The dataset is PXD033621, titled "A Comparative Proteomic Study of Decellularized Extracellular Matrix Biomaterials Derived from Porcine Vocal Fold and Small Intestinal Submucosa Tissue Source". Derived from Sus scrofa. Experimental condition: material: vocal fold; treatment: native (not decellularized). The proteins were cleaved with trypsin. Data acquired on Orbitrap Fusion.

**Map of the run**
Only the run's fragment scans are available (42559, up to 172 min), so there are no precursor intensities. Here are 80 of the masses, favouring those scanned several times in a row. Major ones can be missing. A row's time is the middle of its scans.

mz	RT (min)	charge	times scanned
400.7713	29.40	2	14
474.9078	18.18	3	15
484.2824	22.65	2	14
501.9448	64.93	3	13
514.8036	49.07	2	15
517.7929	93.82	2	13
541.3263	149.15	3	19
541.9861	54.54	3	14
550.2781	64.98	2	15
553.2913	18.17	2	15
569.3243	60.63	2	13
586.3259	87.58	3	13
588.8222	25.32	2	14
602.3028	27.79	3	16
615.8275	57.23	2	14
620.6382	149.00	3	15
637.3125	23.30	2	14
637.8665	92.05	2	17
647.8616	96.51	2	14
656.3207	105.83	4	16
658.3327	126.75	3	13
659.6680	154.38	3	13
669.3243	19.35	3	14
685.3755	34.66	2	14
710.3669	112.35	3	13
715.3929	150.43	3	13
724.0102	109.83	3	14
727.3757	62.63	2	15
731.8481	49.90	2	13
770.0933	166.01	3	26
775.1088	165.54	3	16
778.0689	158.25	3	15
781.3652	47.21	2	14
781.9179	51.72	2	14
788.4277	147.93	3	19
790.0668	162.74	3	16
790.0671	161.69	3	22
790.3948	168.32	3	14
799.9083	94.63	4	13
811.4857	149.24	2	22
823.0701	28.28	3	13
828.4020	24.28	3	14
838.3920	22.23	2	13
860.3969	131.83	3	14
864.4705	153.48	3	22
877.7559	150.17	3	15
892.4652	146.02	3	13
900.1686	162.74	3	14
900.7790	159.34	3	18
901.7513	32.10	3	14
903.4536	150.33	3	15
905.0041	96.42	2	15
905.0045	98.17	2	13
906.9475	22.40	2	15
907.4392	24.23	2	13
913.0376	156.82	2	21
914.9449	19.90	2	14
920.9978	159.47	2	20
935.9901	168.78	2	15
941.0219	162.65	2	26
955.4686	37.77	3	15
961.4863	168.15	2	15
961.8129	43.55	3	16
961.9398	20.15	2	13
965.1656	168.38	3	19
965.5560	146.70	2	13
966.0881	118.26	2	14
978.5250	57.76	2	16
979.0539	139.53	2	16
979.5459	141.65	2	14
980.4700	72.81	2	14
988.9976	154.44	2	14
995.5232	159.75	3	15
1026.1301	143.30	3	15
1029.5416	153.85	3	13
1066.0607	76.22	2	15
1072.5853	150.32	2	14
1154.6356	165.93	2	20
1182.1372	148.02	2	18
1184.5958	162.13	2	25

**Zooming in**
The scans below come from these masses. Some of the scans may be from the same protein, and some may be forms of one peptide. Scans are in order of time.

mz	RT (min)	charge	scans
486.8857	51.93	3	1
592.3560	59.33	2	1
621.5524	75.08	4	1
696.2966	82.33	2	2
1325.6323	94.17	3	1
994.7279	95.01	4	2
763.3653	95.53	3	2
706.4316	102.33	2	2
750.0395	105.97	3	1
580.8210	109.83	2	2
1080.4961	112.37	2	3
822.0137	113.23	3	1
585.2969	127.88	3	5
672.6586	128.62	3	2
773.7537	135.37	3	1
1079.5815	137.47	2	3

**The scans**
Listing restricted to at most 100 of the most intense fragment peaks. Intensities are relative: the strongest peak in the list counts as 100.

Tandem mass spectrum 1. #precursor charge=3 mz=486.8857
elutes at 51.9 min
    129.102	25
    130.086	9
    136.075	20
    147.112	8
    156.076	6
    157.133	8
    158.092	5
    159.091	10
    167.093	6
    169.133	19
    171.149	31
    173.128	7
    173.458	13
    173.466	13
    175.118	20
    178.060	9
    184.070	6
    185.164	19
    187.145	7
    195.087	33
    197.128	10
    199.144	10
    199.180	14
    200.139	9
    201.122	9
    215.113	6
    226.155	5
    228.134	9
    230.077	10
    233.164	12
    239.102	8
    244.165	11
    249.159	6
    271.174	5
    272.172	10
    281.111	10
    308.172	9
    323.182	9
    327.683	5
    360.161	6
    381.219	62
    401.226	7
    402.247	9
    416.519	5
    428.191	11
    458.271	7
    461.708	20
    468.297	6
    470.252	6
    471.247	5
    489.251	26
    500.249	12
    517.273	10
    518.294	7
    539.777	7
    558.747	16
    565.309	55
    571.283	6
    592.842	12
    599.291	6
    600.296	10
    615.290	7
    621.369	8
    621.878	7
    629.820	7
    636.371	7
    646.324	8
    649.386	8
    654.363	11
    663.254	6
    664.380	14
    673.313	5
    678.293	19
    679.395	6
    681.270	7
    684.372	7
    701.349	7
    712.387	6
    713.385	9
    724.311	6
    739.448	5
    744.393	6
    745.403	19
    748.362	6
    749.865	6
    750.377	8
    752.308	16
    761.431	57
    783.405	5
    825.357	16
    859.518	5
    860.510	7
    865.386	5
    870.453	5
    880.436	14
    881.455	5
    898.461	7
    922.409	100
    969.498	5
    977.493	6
Peak labels: y(1)-NH3 at 158.092; y(1) at 175.118; b(2) at 230.077; y(2)-NH3 at 271.174; internal LGH at 308.172; y(3) at 402.247; y(7)++ at 461.708; y(4)-NH3 at 500.249; y(4) at 517.273; y(9)++ at 558.747; y(10)++ at 615.290; y(5) at 678.293; y(6) at 825.357; y(7) at 922.409
Shortlist:
1. NDLGHPFC(cm)DNLR, 99%
Protein: Glycogen debranching enzyme (A0A8D0I734)

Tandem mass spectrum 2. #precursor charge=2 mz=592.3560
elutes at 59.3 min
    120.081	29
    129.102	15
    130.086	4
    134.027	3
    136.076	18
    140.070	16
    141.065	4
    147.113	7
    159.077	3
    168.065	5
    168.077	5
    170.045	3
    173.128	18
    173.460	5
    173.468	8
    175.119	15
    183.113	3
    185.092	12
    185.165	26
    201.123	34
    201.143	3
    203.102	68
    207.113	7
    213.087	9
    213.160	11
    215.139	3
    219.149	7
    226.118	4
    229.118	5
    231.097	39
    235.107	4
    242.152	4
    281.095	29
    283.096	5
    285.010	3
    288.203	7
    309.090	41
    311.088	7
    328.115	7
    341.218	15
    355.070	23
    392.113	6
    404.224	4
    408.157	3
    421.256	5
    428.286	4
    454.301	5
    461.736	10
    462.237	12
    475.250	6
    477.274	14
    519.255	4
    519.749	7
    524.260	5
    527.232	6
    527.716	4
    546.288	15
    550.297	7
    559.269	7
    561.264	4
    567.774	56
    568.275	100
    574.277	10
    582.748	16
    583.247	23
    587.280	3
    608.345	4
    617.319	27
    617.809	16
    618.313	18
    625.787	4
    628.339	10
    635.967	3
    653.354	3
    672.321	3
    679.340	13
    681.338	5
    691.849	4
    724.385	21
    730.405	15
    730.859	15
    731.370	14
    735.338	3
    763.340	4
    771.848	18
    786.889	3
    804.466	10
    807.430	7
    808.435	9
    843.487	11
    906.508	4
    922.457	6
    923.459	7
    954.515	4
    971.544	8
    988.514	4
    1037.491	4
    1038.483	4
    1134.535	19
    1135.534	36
Peak labels: y(1)-H2O at 129.102; y(1)-NH3 at 130.086; y(1) at 147.113; a(2) at 185.165; b(2) at 213.160; b(3) at 341.218; b(4) at 454.301; y(4) at 475.250; y(9)-H2O++ at 477.274; y(5) at 546.288; y(6) at 617.319; y(7) at 730.405; y(8) at 843.487; y(9)-NH3 at 954.515; y(9) at 971.544
Shortlist:
1. LVQLLAAAQEK, 90%
Protein: Periplakin (PPL, F1RK90)
Apparently also in the isolation window: TEC(cm)FVPDDKEEFVR [z=3] - y(1) at 175.119; b(2) at 231.097; b(3) at 392.113; y(3) at 421.256; y(4) at 550.297; y(5) at 679.340; y(6) at 807.430; y(7) at 922.457; y(8) at 1037.491; y(9) at 1134.535

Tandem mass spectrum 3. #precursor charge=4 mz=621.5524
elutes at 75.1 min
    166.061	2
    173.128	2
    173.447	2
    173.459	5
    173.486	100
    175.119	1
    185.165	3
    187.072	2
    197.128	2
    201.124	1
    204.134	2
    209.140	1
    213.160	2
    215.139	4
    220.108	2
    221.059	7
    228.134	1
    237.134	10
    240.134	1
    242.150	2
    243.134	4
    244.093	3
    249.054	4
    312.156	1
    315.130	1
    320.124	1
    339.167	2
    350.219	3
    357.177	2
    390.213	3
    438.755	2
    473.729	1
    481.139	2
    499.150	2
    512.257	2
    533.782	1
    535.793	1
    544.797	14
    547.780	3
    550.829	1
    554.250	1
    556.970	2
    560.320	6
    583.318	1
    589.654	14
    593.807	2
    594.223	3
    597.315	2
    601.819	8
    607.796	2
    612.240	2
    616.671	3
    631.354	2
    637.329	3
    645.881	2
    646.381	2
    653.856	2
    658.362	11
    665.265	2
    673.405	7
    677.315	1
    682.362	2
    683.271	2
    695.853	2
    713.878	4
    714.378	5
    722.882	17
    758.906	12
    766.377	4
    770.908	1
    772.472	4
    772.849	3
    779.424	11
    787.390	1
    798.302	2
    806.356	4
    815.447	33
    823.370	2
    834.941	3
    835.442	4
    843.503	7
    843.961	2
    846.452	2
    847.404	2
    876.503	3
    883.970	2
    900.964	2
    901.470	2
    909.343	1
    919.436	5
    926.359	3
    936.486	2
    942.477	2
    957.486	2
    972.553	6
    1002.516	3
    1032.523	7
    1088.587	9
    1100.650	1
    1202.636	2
Peak labels: a(2) at 221.059; b(2) at 249.054; internal ADQ at 315.130; internal DQL at 357.177; y(7)++ at 438.755; b(4)-H2O at 481.139; b(4) at 499.150; y(9)-H2O++ at 535.793; y(9)++ at 544.797; b(5)-H2O at 594.223; y(10)++ at 601.819; b(5) at 612.240; y(11)++ at 658.362; b(6)-H2O at 665.265; b(6) at 683.271; y(12)-H2O++ at 713.878; y(12)-H2O++ M+1 at 714.378; y(12)++ at 722.882; y(13)-NH3++ at 770.908; y(13)++ at 779.424; b(7) at 798.302; y(14)-NH3++ at 834.941; y(14)-NH3++ M+1 at 835.442; y(7) at 876.503; y(15)++ at 900.964; y(15)++ M+1 at 901.470; b(8) at 926.359; y(16)++ at 936.486; y(9) at 1088.587; y(10) at 1202.636
Shortlist:
1. SC(cm)YSLADQLELNPDFSRPNKK, 99%
Protein: Glycogen debranching enzyme (A0A8D0I734)

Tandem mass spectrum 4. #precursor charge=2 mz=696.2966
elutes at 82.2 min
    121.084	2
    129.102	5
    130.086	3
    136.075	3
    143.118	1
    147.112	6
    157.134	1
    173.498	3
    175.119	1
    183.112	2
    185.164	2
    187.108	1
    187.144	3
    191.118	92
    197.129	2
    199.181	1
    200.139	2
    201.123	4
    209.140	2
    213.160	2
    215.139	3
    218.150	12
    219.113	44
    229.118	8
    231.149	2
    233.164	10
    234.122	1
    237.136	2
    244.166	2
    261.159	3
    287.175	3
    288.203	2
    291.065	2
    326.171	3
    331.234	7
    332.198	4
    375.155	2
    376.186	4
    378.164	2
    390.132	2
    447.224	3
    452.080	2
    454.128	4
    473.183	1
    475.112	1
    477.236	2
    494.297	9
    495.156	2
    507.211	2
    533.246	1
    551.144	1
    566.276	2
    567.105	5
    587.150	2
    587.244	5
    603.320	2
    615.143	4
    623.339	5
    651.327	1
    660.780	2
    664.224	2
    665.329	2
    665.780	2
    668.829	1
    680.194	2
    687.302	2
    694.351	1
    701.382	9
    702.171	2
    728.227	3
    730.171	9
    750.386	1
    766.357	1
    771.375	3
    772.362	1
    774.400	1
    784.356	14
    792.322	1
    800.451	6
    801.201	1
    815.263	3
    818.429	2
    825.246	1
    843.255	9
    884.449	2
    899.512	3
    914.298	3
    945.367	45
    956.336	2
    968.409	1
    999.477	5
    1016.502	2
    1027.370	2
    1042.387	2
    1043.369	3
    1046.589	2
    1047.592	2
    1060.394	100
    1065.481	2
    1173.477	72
Peak labels: y(1)-H2O at 129.102; y(1)-NH3 at 130.086; immonium Y at 136.075; y(1) at 147.112; a(2) at 191.118; y(2)-H2O at 200.139; y(2)-NH3 at 201.123; y(2) at 218.150; b(2) at 219.113; internal LD at 229.118; internal FL-CO at 233.164; internal FL at 261.159; internal C(cm)E at 291.065; y(3) at 331.234; b(3) at 332.198; internal FLD at 376.186; internal LDC(cm) at 390.132; b(4) at 447.224; internal C(cm)C(cm)E at 452.080; internal C(cm)EY at 454.128; y(7)++ at 473.183; internal EYIA at 477.236; y(4) at 494.297; internal LDC(cm)C(cm) at 551.144; internal DC(cm)C(cm)E at 567.105; y(9)++ at 587.244; internal C(cm)C(cm)EY at 615.143; y(5) at 623.339; y(10)++ at 660.780; y(6) at 784.356; y(7) at 945.367; y(8)-H2O at 1042.387; y(8) at 1060.394; y(9) at 1173.477
Shortlist:
1. AFLDC(cm)C(cm)EYIAK, 99%
Protein: Complement C3 (C3, P01025)

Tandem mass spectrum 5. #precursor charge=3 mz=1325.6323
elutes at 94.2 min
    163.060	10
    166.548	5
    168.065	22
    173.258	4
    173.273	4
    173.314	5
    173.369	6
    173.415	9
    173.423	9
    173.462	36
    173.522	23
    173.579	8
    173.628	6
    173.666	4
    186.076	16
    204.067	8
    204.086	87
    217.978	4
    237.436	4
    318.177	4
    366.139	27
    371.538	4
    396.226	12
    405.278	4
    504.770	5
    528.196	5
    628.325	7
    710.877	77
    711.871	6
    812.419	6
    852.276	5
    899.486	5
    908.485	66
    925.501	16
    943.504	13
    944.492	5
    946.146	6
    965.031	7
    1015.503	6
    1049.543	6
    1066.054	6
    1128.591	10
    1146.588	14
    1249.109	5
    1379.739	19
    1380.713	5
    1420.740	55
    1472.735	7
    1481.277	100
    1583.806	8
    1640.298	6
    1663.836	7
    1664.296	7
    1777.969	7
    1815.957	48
Peak labels: oxonium HexNAc-2H2O at 168.065; oxonium HexNAc-H2O at 186.076; oxonium HexNAc at 204.086; y(3) at 318.177; oxonium HexHexNAc at 366.139; internal IPQG at 396.226; oxonium Hex2HexNAc at 528.196; b(6) at 628.325; y(13)++ at 710.877; b(8)-H2O at 812.419; y(17)-H2O++ at 899.486; y(17)++ at 908.485; b(9)-H2O at 925.501; b(9) at 943.504; y(18)++ at 965.031; y(20)++ at 1066.054; Y0++ at 1379.739; y(13) at 1420.740; Y1++ at 1481.277; Y3++ at 1663.836; y(17) at 1815.957
Shortlist:
1. IADTN(HexNAc2Hex5)ITTIPQGLPPSLTELHLDGNK, 90%
Protein: Decorin (DCN, Q9XSD9)

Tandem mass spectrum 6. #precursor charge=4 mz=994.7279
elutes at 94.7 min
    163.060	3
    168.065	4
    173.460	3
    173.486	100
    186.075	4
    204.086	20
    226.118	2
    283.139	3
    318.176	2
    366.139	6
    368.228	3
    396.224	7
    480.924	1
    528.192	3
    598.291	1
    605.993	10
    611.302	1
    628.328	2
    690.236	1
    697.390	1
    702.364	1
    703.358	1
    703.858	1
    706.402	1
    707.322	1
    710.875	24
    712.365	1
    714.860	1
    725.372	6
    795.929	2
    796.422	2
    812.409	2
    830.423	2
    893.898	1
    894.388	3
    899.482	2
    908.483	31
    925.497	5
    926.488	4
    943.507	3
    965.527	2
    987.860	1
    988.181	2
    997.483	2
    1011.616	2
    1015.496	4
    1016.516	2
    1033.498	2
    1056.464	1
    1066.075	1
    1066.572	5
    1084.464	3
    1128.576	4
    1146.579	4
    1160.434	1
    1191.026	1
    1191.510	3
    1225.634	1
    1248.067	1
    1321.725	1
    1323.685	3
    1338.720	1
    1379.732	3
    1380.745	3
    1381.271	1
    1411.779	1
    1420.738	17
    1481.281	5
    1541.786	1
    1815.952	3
Peak labels: oxonium HexNAc-2H2O at 168.065; oxonium HexNAc-H2O at 186.075; oxonium HexNAc at 204.086; internal PQ at 226.118; internal PQG at 283.139; y(3) at 318.176; oxonium HexHexNAc at 366.139; internal IPQG at 396.224; oxonium Hex2HexNAc at 528.192; y(17)+++ at 605.993; b(6)-NH3 at 611.302; b(6) at 628.328; y(13)-NH3++ at 702.364; y(13)++ at 710.875; y(15)++ at 795.929; y(7) at 796.422; b(8)-H2O at 812.409; b(8) at 830.423; y(17)-H2O++ at 899.482; y(17)++ at 908.483; b(9)-H2O at 925.497; b(9)-NH3 at 926.488; b(9) at 943.507; y(20)++ at 1066.075; y(20)++ M+1 at 1066.572; b(12) at 1225.634; y(12) at 1323.685; b(13) at 1338.720; Y0++ at 1379.732; y(13) at 1420.738; Y1++ at 1481.281; y(17) at 1815.952
Shortlist:
1. IADTN(HexNAc2Hex5)ITTIPQGLPPSLTELHLDGNK isolated at M+1, 90%
Protein: Decorin (DCN, Q9XSD9)

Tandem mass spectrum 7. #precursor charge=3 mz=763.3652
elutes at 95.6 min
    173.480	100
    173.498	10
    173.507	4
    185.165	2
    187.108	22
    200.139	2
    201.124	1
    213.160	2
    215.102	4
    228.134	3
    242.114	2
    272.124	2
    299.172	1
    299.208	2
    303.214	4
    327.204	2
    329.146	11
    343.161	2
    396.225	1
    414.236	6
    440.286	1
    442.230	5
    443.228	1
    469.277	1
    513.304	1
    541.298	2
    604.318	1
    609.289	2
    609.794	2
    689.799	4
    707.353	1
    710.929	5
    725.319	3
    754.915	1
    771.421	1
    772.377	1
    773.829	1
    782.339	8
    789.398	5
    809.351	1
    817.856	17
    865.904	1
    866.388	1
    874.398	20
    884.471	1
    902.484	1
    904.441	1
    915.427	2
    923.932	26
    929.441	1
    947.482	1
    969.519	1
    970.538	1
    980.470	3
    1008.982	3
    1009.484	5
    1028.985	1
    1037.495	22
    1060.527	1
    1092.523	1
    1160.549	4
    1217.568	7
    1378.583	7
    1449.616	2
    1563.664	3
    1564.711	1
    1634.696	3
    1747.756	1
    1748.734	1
Peak labels: internal IV-CO at 185.165; a(2) at 187.108; internal IV at 213.160; b(2) at 215.102; internal GGI at 228.134; b(3) at 272.124; internal LAN at 299.172; y(2) at 303.214; internal VGGI at 327.204; b(4) at 329.146; a(5) at 414.236; b(5) at 442.230; y(7)-NH3++ at 443.228; a(6) at 513.304; b(6) at 541.298; y(4) at 604.318; y(10)++ at 609.289; y(10)++ M+1 at 609.794; y(11)++ at 689.799; y(12)++ at 725.319; y(6)-NH3 at 772.377; y(13)-NH3++ at 773.829; y(13)++ at 782.339; y(6) at 789.398; y(14)-NH3++ at 809.351; y(14)++ at 817.856; y(15)++ at 874.398; y(7)-H2O at 884.471; y(7) at 902.484; y(16)-NH3++ at 915.427; y(16)++ at 923.932; y(17)++ at 980.470; y(18)++ at 1008.982; y(18)++ M+1 at 1009.484; y(19)-NH3++ at 1028.985; y(19)++ at 1037.495; y(9) at 1160.549; y(10) at 1217.568; y(11) at 1378.583; y(12) at 1449.616; y(13) at 1563.664; y(14) at 1634.696
Shortlist:
1. DVGGIVLANAC(cm)GPC(cm)IGQWDRK, 99%
Protein: Aconitate hydratase, mitochondrial (ACO2, P16276)

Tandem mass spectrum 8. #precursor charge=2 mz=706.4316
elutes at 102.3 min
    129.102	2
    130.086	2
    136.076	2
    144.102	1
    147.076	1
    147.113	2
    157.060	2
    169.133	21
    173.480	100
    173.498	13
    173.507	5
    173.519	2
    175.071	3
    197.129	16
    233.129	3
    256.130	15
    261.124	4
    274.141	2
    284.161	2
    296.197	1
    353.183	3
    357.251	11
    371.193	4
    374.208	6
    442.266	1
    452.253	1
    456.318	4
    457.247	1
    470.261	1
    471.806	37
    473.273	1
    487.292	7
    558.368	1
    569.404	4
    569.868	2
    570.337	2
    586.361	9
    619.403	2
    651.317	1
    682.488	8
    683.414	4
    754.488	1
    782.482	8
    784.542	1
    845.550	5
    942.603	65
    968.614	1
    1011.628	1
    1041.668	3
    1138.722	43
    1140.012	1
Peak labels: y(1)-H2O at 129.102; y(1)-NH3 at 130.086; immonium Y at 136.076; a(2) at 147.076; y(1) at 147.113; b(2)-H2O at 157.060; internal VP-CO at 169.133; b(2) at 175.071; internal VP at 197.129; internal PY-CO at 233.129; b(3)-H2O at 256.130; internal PY at 261.124; b(3) at 274.141; internal SVP at 284.161; internal VPV at 296.197; b(4)-H2O at 353.183; y(3) at 357.251; b(4) at 371.193; internal PYI at 374.208; a(5) at 442.266; b(5)-H2O at 452.253; y(4) at 456.318; internal PVPY at 457.247; b(5) at 470.261; y(8)++ at 471.806; internal VPYI at 473.273; internal PYII at 487.292; y(5) at 569.404; y(10)++ at 569.868; internal PYIIV at 586.361; y(11)++ at 619.403; y(6) at 682.488; internal PVPYII at 683.414; y(7) at 845.550; y(8) at 942.603; y(9) at 1041.668; y(10) at 1138.722
Shortlist:
1. SSVPVPYIIVPLK, 99%
Protein: Complement C3 (C3, P01025)

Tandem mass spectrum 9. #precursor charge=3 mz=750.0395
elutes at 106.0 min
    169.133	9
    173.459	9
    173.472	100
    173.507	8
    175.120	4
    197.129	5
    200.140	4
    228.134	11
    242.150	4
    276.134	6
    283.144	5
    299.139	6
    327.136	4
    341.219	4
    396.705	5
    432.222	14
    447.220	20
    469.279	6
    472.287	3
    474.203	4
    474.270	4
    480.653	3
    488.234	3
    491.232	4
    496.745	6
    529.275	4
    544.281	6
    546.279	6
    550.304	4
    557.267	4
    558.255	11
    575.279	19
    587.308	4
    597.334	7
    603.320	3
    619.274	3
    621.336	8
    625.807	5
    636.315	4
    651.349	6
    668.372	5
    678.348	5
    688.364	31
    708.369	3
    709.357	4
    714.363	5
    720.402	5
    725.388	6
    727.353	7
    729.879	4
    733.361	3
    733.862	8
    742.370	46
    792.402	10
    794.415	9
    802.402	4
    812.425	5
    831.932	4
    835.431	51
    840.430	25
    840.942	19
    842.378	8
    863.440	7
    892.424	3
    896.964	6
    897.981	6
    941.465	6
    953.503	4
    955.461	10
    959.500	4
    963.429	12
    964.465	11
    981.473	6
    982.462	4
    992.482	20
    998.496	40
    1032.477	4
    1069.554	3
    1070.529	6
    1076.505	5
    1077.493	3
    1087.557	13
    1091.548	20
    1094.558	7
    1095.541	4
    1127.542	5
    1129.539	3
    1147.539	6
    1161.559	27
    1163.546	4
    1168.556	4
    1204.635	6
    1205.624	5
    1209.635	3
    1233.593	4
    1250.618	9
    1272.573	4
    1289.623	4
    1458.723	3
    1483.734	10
Peak labels: a(2) at 200.140; b(2) at 228.134; b(3) at 341.219; y(4) at 447.220; b(4) at 469.279; internal YYF at 474.203; y(8)-NH3++ at 491.232; y(5)-H2O at 557.267; y(5)-NH3 at 558.255; y(5) at 575.279; b(5) at 597.334; y(10)-H2O++ at 636.315; b(6)-NH3 at 651.349; b(6) at 668.372; y(6) at 688.364; b(7)-NH3 at 708.369; b(7) at 725.388; b(8)-H2O at 794.415; b(8) at 812.425; y(7) at 835.431; b(9) at 959.500; y(8)-NH3 at 981.473; y(8) at 998.496; b(10)-H2O at 1069.554; b(10)-NH3 at 1070.529; b(10) at 1087.557; y(9) at 1161.559; b(11)-NH3 at 1233.593; b(11) at 1250.618; y(10) at 1289.623
Shortlist:
1. LNLQQAGSFQYYFLQGNEK, 99%
Protein: Glycogen debranching enzyme (A0A8D0I734)

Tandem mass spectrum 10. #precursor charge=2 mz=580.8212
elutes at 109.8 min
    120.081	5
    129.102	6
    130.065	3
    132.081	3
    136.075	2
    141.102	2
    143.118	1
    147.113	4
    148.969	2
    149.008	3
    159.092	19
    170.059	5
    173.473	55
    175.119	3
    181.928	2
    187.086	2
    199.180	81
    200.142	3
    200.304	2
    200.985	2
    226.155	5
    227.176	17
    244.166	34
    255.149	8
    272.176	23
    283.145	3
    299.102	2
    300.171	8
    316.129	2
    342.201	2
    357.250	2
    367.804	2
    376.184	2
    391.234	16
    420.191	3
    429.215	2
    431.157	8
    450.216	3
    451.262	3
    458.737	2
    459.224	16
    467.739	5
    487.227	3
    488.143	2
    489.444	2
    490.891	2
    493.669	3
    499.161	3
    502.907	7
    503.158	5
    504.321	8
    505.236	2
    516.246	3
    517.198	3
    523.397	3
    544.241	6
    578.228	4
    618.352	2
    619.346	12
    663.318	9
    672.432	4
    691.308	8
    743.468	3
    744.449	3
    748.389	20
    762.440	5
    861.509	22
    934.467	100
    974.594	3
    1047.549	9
Peak labels: immonium F at 120.081; y(1)-H2O at 129.102; y(1) at 147.113; immonium W at 159.092; a(2) at 199.180; y(2)-H2O at 226.155; b(2) at 227.176; y(2) at 244.166; internal WE at 316.129; internal DIF at 376.184; y(3) at 391.234; internal IWE at 429.215; internal WED at 431.157; y(7)-H2O++ at 458.737; y(7)-NH3++ at 459.224; y(7)++ at 467.739; y(4) at 504.321; internal IWED at 544.241; y(5) at 619.346; y(6) at 748.389; y(7) at 934.467; y(8) at 1047.549
Shortlist:
1. IIWEDIFPK, 99%
Protein: Glycogen debranching enzyme (A0A8D0I734)
Apparently also in the isolation window: WIVELYLPK [z=2] - b(2) at 300.171; y(3) at 357.250; y(6) at 762.440; y(7) at 861.509; y(8) at 974.594

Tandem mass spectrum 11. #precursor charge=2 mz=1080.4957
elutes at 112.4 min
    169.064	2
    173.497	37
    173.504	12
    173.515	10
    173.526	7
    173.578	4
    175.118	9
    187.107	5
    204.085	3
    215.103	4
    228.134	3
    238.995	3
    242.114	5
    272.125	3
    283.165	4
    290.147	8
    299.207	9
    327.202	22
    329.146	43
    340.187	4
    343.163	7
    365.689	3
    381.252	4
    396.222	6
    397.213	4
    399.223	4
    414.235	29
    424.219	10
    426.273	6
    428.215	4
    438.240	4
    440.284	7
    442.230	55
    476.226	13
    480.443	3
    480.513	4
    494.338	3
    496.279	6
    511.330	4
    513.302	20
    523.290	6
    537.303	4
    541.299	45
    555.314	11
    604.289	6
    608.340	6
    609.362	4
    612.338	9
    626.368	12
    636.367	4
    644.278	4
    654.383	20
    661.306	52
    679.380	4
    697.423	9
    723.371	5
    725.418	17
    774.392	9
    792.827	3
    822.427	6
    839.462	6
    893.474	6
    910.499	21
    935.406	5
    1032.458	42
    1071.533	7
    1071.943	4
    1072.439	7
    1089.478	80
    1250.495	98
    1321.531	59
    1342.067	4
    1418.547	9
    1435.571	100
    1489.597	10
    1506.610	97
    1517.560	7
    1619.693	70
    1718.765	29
Compared with scan 7, this peptide measures about 128.10 Da lighter. Recurring here: scan 7's b(2), b(3), b(4), b(5) and b(6). Moved by the same mass: scan 7's y(2) to 175.118 (y(1) here), y(4) to 476.226 (y(3) here), y(6) to 661.306 (y(5) here), y(7) to 774.392 (y(6) here), y(9) to 1032.458 (y(8) here).
Peak labels: y(1) at 175.118; a(2) at 187.107; b(2) at 215.103; internal GGI at 228.134; b(3) at 272.125; y(2) at 290.147; internal VGGI at 327.202; b(4) at 329.146; a(5) at 414.235; b(5)-H2O at 424.219; b(5) at 442.230; y(3) at 476.226; a(6) at 513.302; b(6)-H2O at 523.290; b(6) at 541.299; y(4) at 604.289; b(7)-H2O at 636.367; y(5)-NH3 at 644.278; b(7) at 654.383; y(5) at 661.306; a(8) at 697.423; b(8) at 725.418; y(6) at 774.392; b(9) at 839.462; b(10)-NH3 at 893.474; b(10) at 910.499; y(7) at 935.406; y(8) at 1032.458; y(9) at 1089.478; y(10) at 1250.495; y(11) at 1321.531; y(12)-NH3 at 1418.547; y(12) at 1435.571; y(13)-NH3 at 1489.597; y(13) at 1506.610; y(14) at 1619.693; y(15) at 1718.765
Shortlist:
1. DVGGIVLANAC(cm)GPC(cm)IGQWDR, 99%
Protein: Aconitate hydratase, mitochondrial (ACO2, P16276)

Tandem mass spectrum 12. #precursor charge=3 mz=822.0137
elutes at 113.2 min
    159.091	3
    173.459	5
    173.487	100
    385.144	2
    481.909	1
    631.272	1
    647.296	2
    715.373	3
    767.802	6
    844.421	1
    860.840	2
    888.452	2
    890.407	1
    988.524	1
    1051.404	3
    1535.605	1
Peak labels: immonium W at 159.091; b(5) at 631.272; y(5) at 647.296; y(13)++ at 767.802; y(14)++ at 860.840; y(8) at 1051.404
Shortlist:
1. DTWVELWPDGDVC(cm)QDEENQK, 90%
Protein: Complement C3 (C3, P01025)

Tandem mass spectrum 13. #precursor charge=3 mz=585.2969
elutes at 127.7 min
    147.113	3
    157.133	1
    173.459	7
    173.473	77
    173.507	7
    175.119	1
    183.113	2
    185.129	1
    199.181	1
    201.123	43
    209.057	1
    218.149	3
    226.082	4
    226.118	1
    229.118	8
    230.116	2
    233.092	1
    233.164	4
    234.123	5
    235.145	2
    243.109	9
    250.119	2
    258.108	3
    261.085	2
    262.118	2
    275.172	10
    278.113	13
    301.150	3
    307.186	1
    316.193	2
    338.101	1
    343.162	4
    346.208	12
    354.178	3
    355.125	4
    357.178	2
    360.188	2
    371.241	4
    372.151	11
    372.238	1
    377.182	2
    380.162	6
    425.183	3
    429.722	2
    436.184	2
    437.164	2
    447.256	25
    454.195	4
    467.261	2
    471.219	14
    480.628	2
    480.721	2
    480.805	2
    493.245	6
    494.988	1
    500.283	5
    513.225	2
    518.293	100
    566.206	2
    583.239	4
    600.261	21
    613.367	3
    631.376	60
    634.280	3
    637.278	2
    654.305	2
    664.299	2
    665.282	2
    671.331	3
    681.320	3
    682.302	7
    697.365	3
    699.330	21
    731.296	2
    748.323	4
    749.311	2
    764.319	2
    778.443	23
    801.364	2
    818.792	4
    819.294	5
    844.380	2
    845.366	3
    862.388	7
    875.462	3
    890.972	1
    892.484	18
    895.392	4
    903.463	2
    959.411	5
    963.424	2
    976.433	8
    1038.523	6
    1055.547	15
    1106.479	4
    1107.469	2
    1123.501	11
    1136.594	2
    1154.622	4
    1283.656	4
Peak labels: y(1) at 147.113; internal LA-CO at 157.133; internal LA at 185.129; a(2) at 201.123; y(2) at 218.149; b(2) at 229.118; internal NF-CO at 234.123; internal NQ at 243.109; internal YN-CO at 250.119; internal QE at 258.108; internal NF at 262.118; y(3) at 275.172; internal YN at 278.113; internal ATAG at 301.150; y(7)-H2O++ at 307.186; y(7)++ at 316.193; b(3) at 343.162; y(4) at 346.208; internal QEV at 357.178; internal NQE at 372.151; internal VYN at 377.182; internal YNF at 425.183; y(5) at 447.256; b(4)-NH3 at 454.195; b(4) at 471.219; y(6)-H2O at 500.283; y(6) at 518.293; b(5)-NH3 at 583.239; b(5) at 600.261; y(7)-H2O at 613.367; y(7) at 631.376; a(6) at 671.331; b(6)-H2O at 681.320; b(6)-NH3 at 682.302; y(13)-H2O++ at 697.365; b(6) at 699.330; y(8) at 778.443; b(7)-H2O at 844.380; b(7)-NH3 at 845.366; b(7) at 862.388; y(9)-NH3 at 875.462; y(9) at 892.484; b(8)-NH3 at 959.411; b(8) at 976.433; y(10)-NH3 at 1038.523; y(10) at 1055.547; b(9)-NH3 at 1106.479; b(9) at 1123.501; y(11) at 1154.622; y(12) at 1283.656
Shortlist:
1. DINQEVYNFLATAGAK, 99%
Protein: Aconitate hydratase, mitochondrial (ACO2, P16276)

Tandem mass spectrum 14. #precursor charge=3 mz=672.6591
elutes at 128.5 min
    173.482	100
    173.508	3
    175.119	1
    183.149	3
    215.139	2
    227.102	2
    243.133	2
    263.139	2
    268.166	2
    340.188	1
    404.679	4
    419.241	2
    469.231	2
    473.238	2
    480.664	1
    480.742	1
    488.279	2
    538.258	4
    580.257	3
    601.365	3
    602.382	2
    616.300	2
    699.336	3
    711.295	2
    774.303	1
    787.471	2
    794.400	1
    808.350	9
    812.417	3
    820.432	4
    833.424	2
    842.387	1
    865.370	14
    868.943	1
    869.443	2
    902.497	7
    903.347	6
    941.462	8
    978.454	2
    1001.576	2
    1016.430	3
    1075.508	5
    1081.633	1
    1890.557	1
Peak labels: y(1) at 175.119; internal PLG at 268.166; internal PEL at 340.188; y(6)++ at 404.679; y(3) at 419.241; internal PELE at 469.231; b(4) at 473.238; y(9)++ at 538.258; y(4) at 580.257; b(6) at 699.336; y(5) at 711.295; y(6) at 808.350; b(7) at 812.417; y(7) at 865.370; b(8) at 941.462; y(8) at 978.454; y(9) at 1075.508
Shortlist:
1. FPEVPELEPLGPMC(cm)PFR, 99%
Protein: Decorin (DCN, Q9XSD9)

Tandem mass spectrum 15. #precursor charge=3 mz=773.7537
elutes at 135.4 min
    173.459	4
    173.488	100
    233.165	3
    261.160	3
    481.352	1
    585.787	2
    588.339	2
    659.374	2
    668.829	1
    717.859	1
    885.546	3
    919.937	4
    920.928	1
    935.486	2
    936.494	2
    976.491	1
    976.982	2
Peak labels: b(11)-H2O++ at 585.787; y(5) at 588.339; y(6) at 659.374; b(13)++ at 717.859; y(8) at 885.546
Shortlist:
1. NTEEKDVSLTAFVLIALQEAK, 60%
Protein: Complement C3 (C3, P01025), if the peptide is right

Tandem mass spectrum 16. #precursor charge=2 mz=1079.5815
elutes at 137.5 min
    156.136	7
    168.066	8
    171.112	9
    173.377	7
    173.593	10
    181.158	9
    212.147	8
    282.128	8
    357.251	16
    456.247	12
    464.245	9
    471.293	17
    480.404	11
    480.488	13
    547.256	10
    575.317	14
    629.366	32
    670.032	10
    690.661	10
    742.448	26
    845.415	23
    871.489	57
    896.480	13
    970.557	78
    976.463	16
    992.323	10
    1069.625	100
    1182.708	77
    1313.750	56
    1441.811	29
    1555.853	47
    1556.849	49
Peak labels: b(2) at 171.112; y(3) at 357.251; y(4) at 471.293; y(6) at 629.366; y(7) at 742.448; b(8) at 845.415; y(8) at 871.489; y(9) at 970.557; b(9) at 976.463; y(10) at 1069.625; y(11) at 1182.708; y(12) at 1313.750; y(13) at 1441.811; y(14) at 1555.853; y(14) M+1 at 1556.849
Shortlist:
1. AVFN(deam)GLNQMIVVELGTNPLK, 95%
Protein: Decorin (DCN, Q9XSD9)

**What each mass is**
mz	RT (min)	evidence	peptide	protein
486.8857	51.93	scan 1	NDLGHPFC(cm)DNLR	Glycogen debranching enzyme (A0A8D0I734)
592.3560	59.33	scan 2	LVQLLAAAQEK	PPL
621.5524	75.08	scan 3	SC(cm)YSLADQLELNPDFSRPNKK	Glycogen debranching enzyme (A0A8D0I734)
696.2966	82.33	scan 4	AFLDC(cm)C(cm)EYIAK	C3
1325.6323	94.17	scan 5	IADTN(HexNAc2Hex5)ITTIPQGLPPSLTELHLDGNK	DCN
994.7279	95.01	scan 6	IADTN(HexNAc2Hex5)ITTIPQGLPPSLTELHLDGNK isolated at M+1	DCN
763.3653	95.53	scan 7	DVGGIVLANAC(cm)GPC(cm)IGQWDRK	ACO2
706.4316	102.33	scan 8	SSVPVPYIIVPLK	C3
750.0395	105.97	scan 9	LNLQQAGSFQYYFLQGNEK	Glycogen debranching enzyme (A0A8D0I734)
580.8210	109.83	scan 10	IIWEDIFPK	Glycogen debranching enzyme (A0A8D0I734)
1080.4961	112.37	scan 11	DVGGIVLANAC(cm)GPC(cm)IGQWDR	ACO2
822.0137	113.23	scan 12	DTWVELWPDGDVC(cm)QDEENQK	C3
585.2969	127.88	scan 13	DINQEVYNFLATAGAK	ACO2
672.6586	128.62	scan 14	FPEVPELEPLGPMC(cm)PFR	DCN
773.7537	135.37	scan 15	NTEEKDVSLTAFVLIALQEAK (uncertain)	C3, if the peptide is right
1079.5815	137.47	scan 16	AVFN(deam)GLNQMIVVELGTNPLK	DCN

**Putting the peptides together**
- Scans 1, 3, 9 and 10: 4 peptides of Glycogen debranching enzyme (A0A8D0I734). These scans cover residues 83-101, 171-191, 287-295 and 950-961 of its 1532 residues.
- Scans 4, 8 and 12: 3 peptides of Complement C3 (C3, P01025). These scans cover residues 721-731, 890-902 and 1623-1642 of its 1661 residues. Scan 15 may belong here too.
- Scans 5, 6, 14 and 16: 3 peptides of Decorin (DCN, Q9XSD9). These scans cover residues 42-58, 169-188 and 208-233 of its 360 residues.
- Scans 7, 11 and 13: 3 peptides of Aconitate hydratase, mitochondrial (ACO2, P16276). These scans cover residues 145-160 and 438-458 of its 781 residues.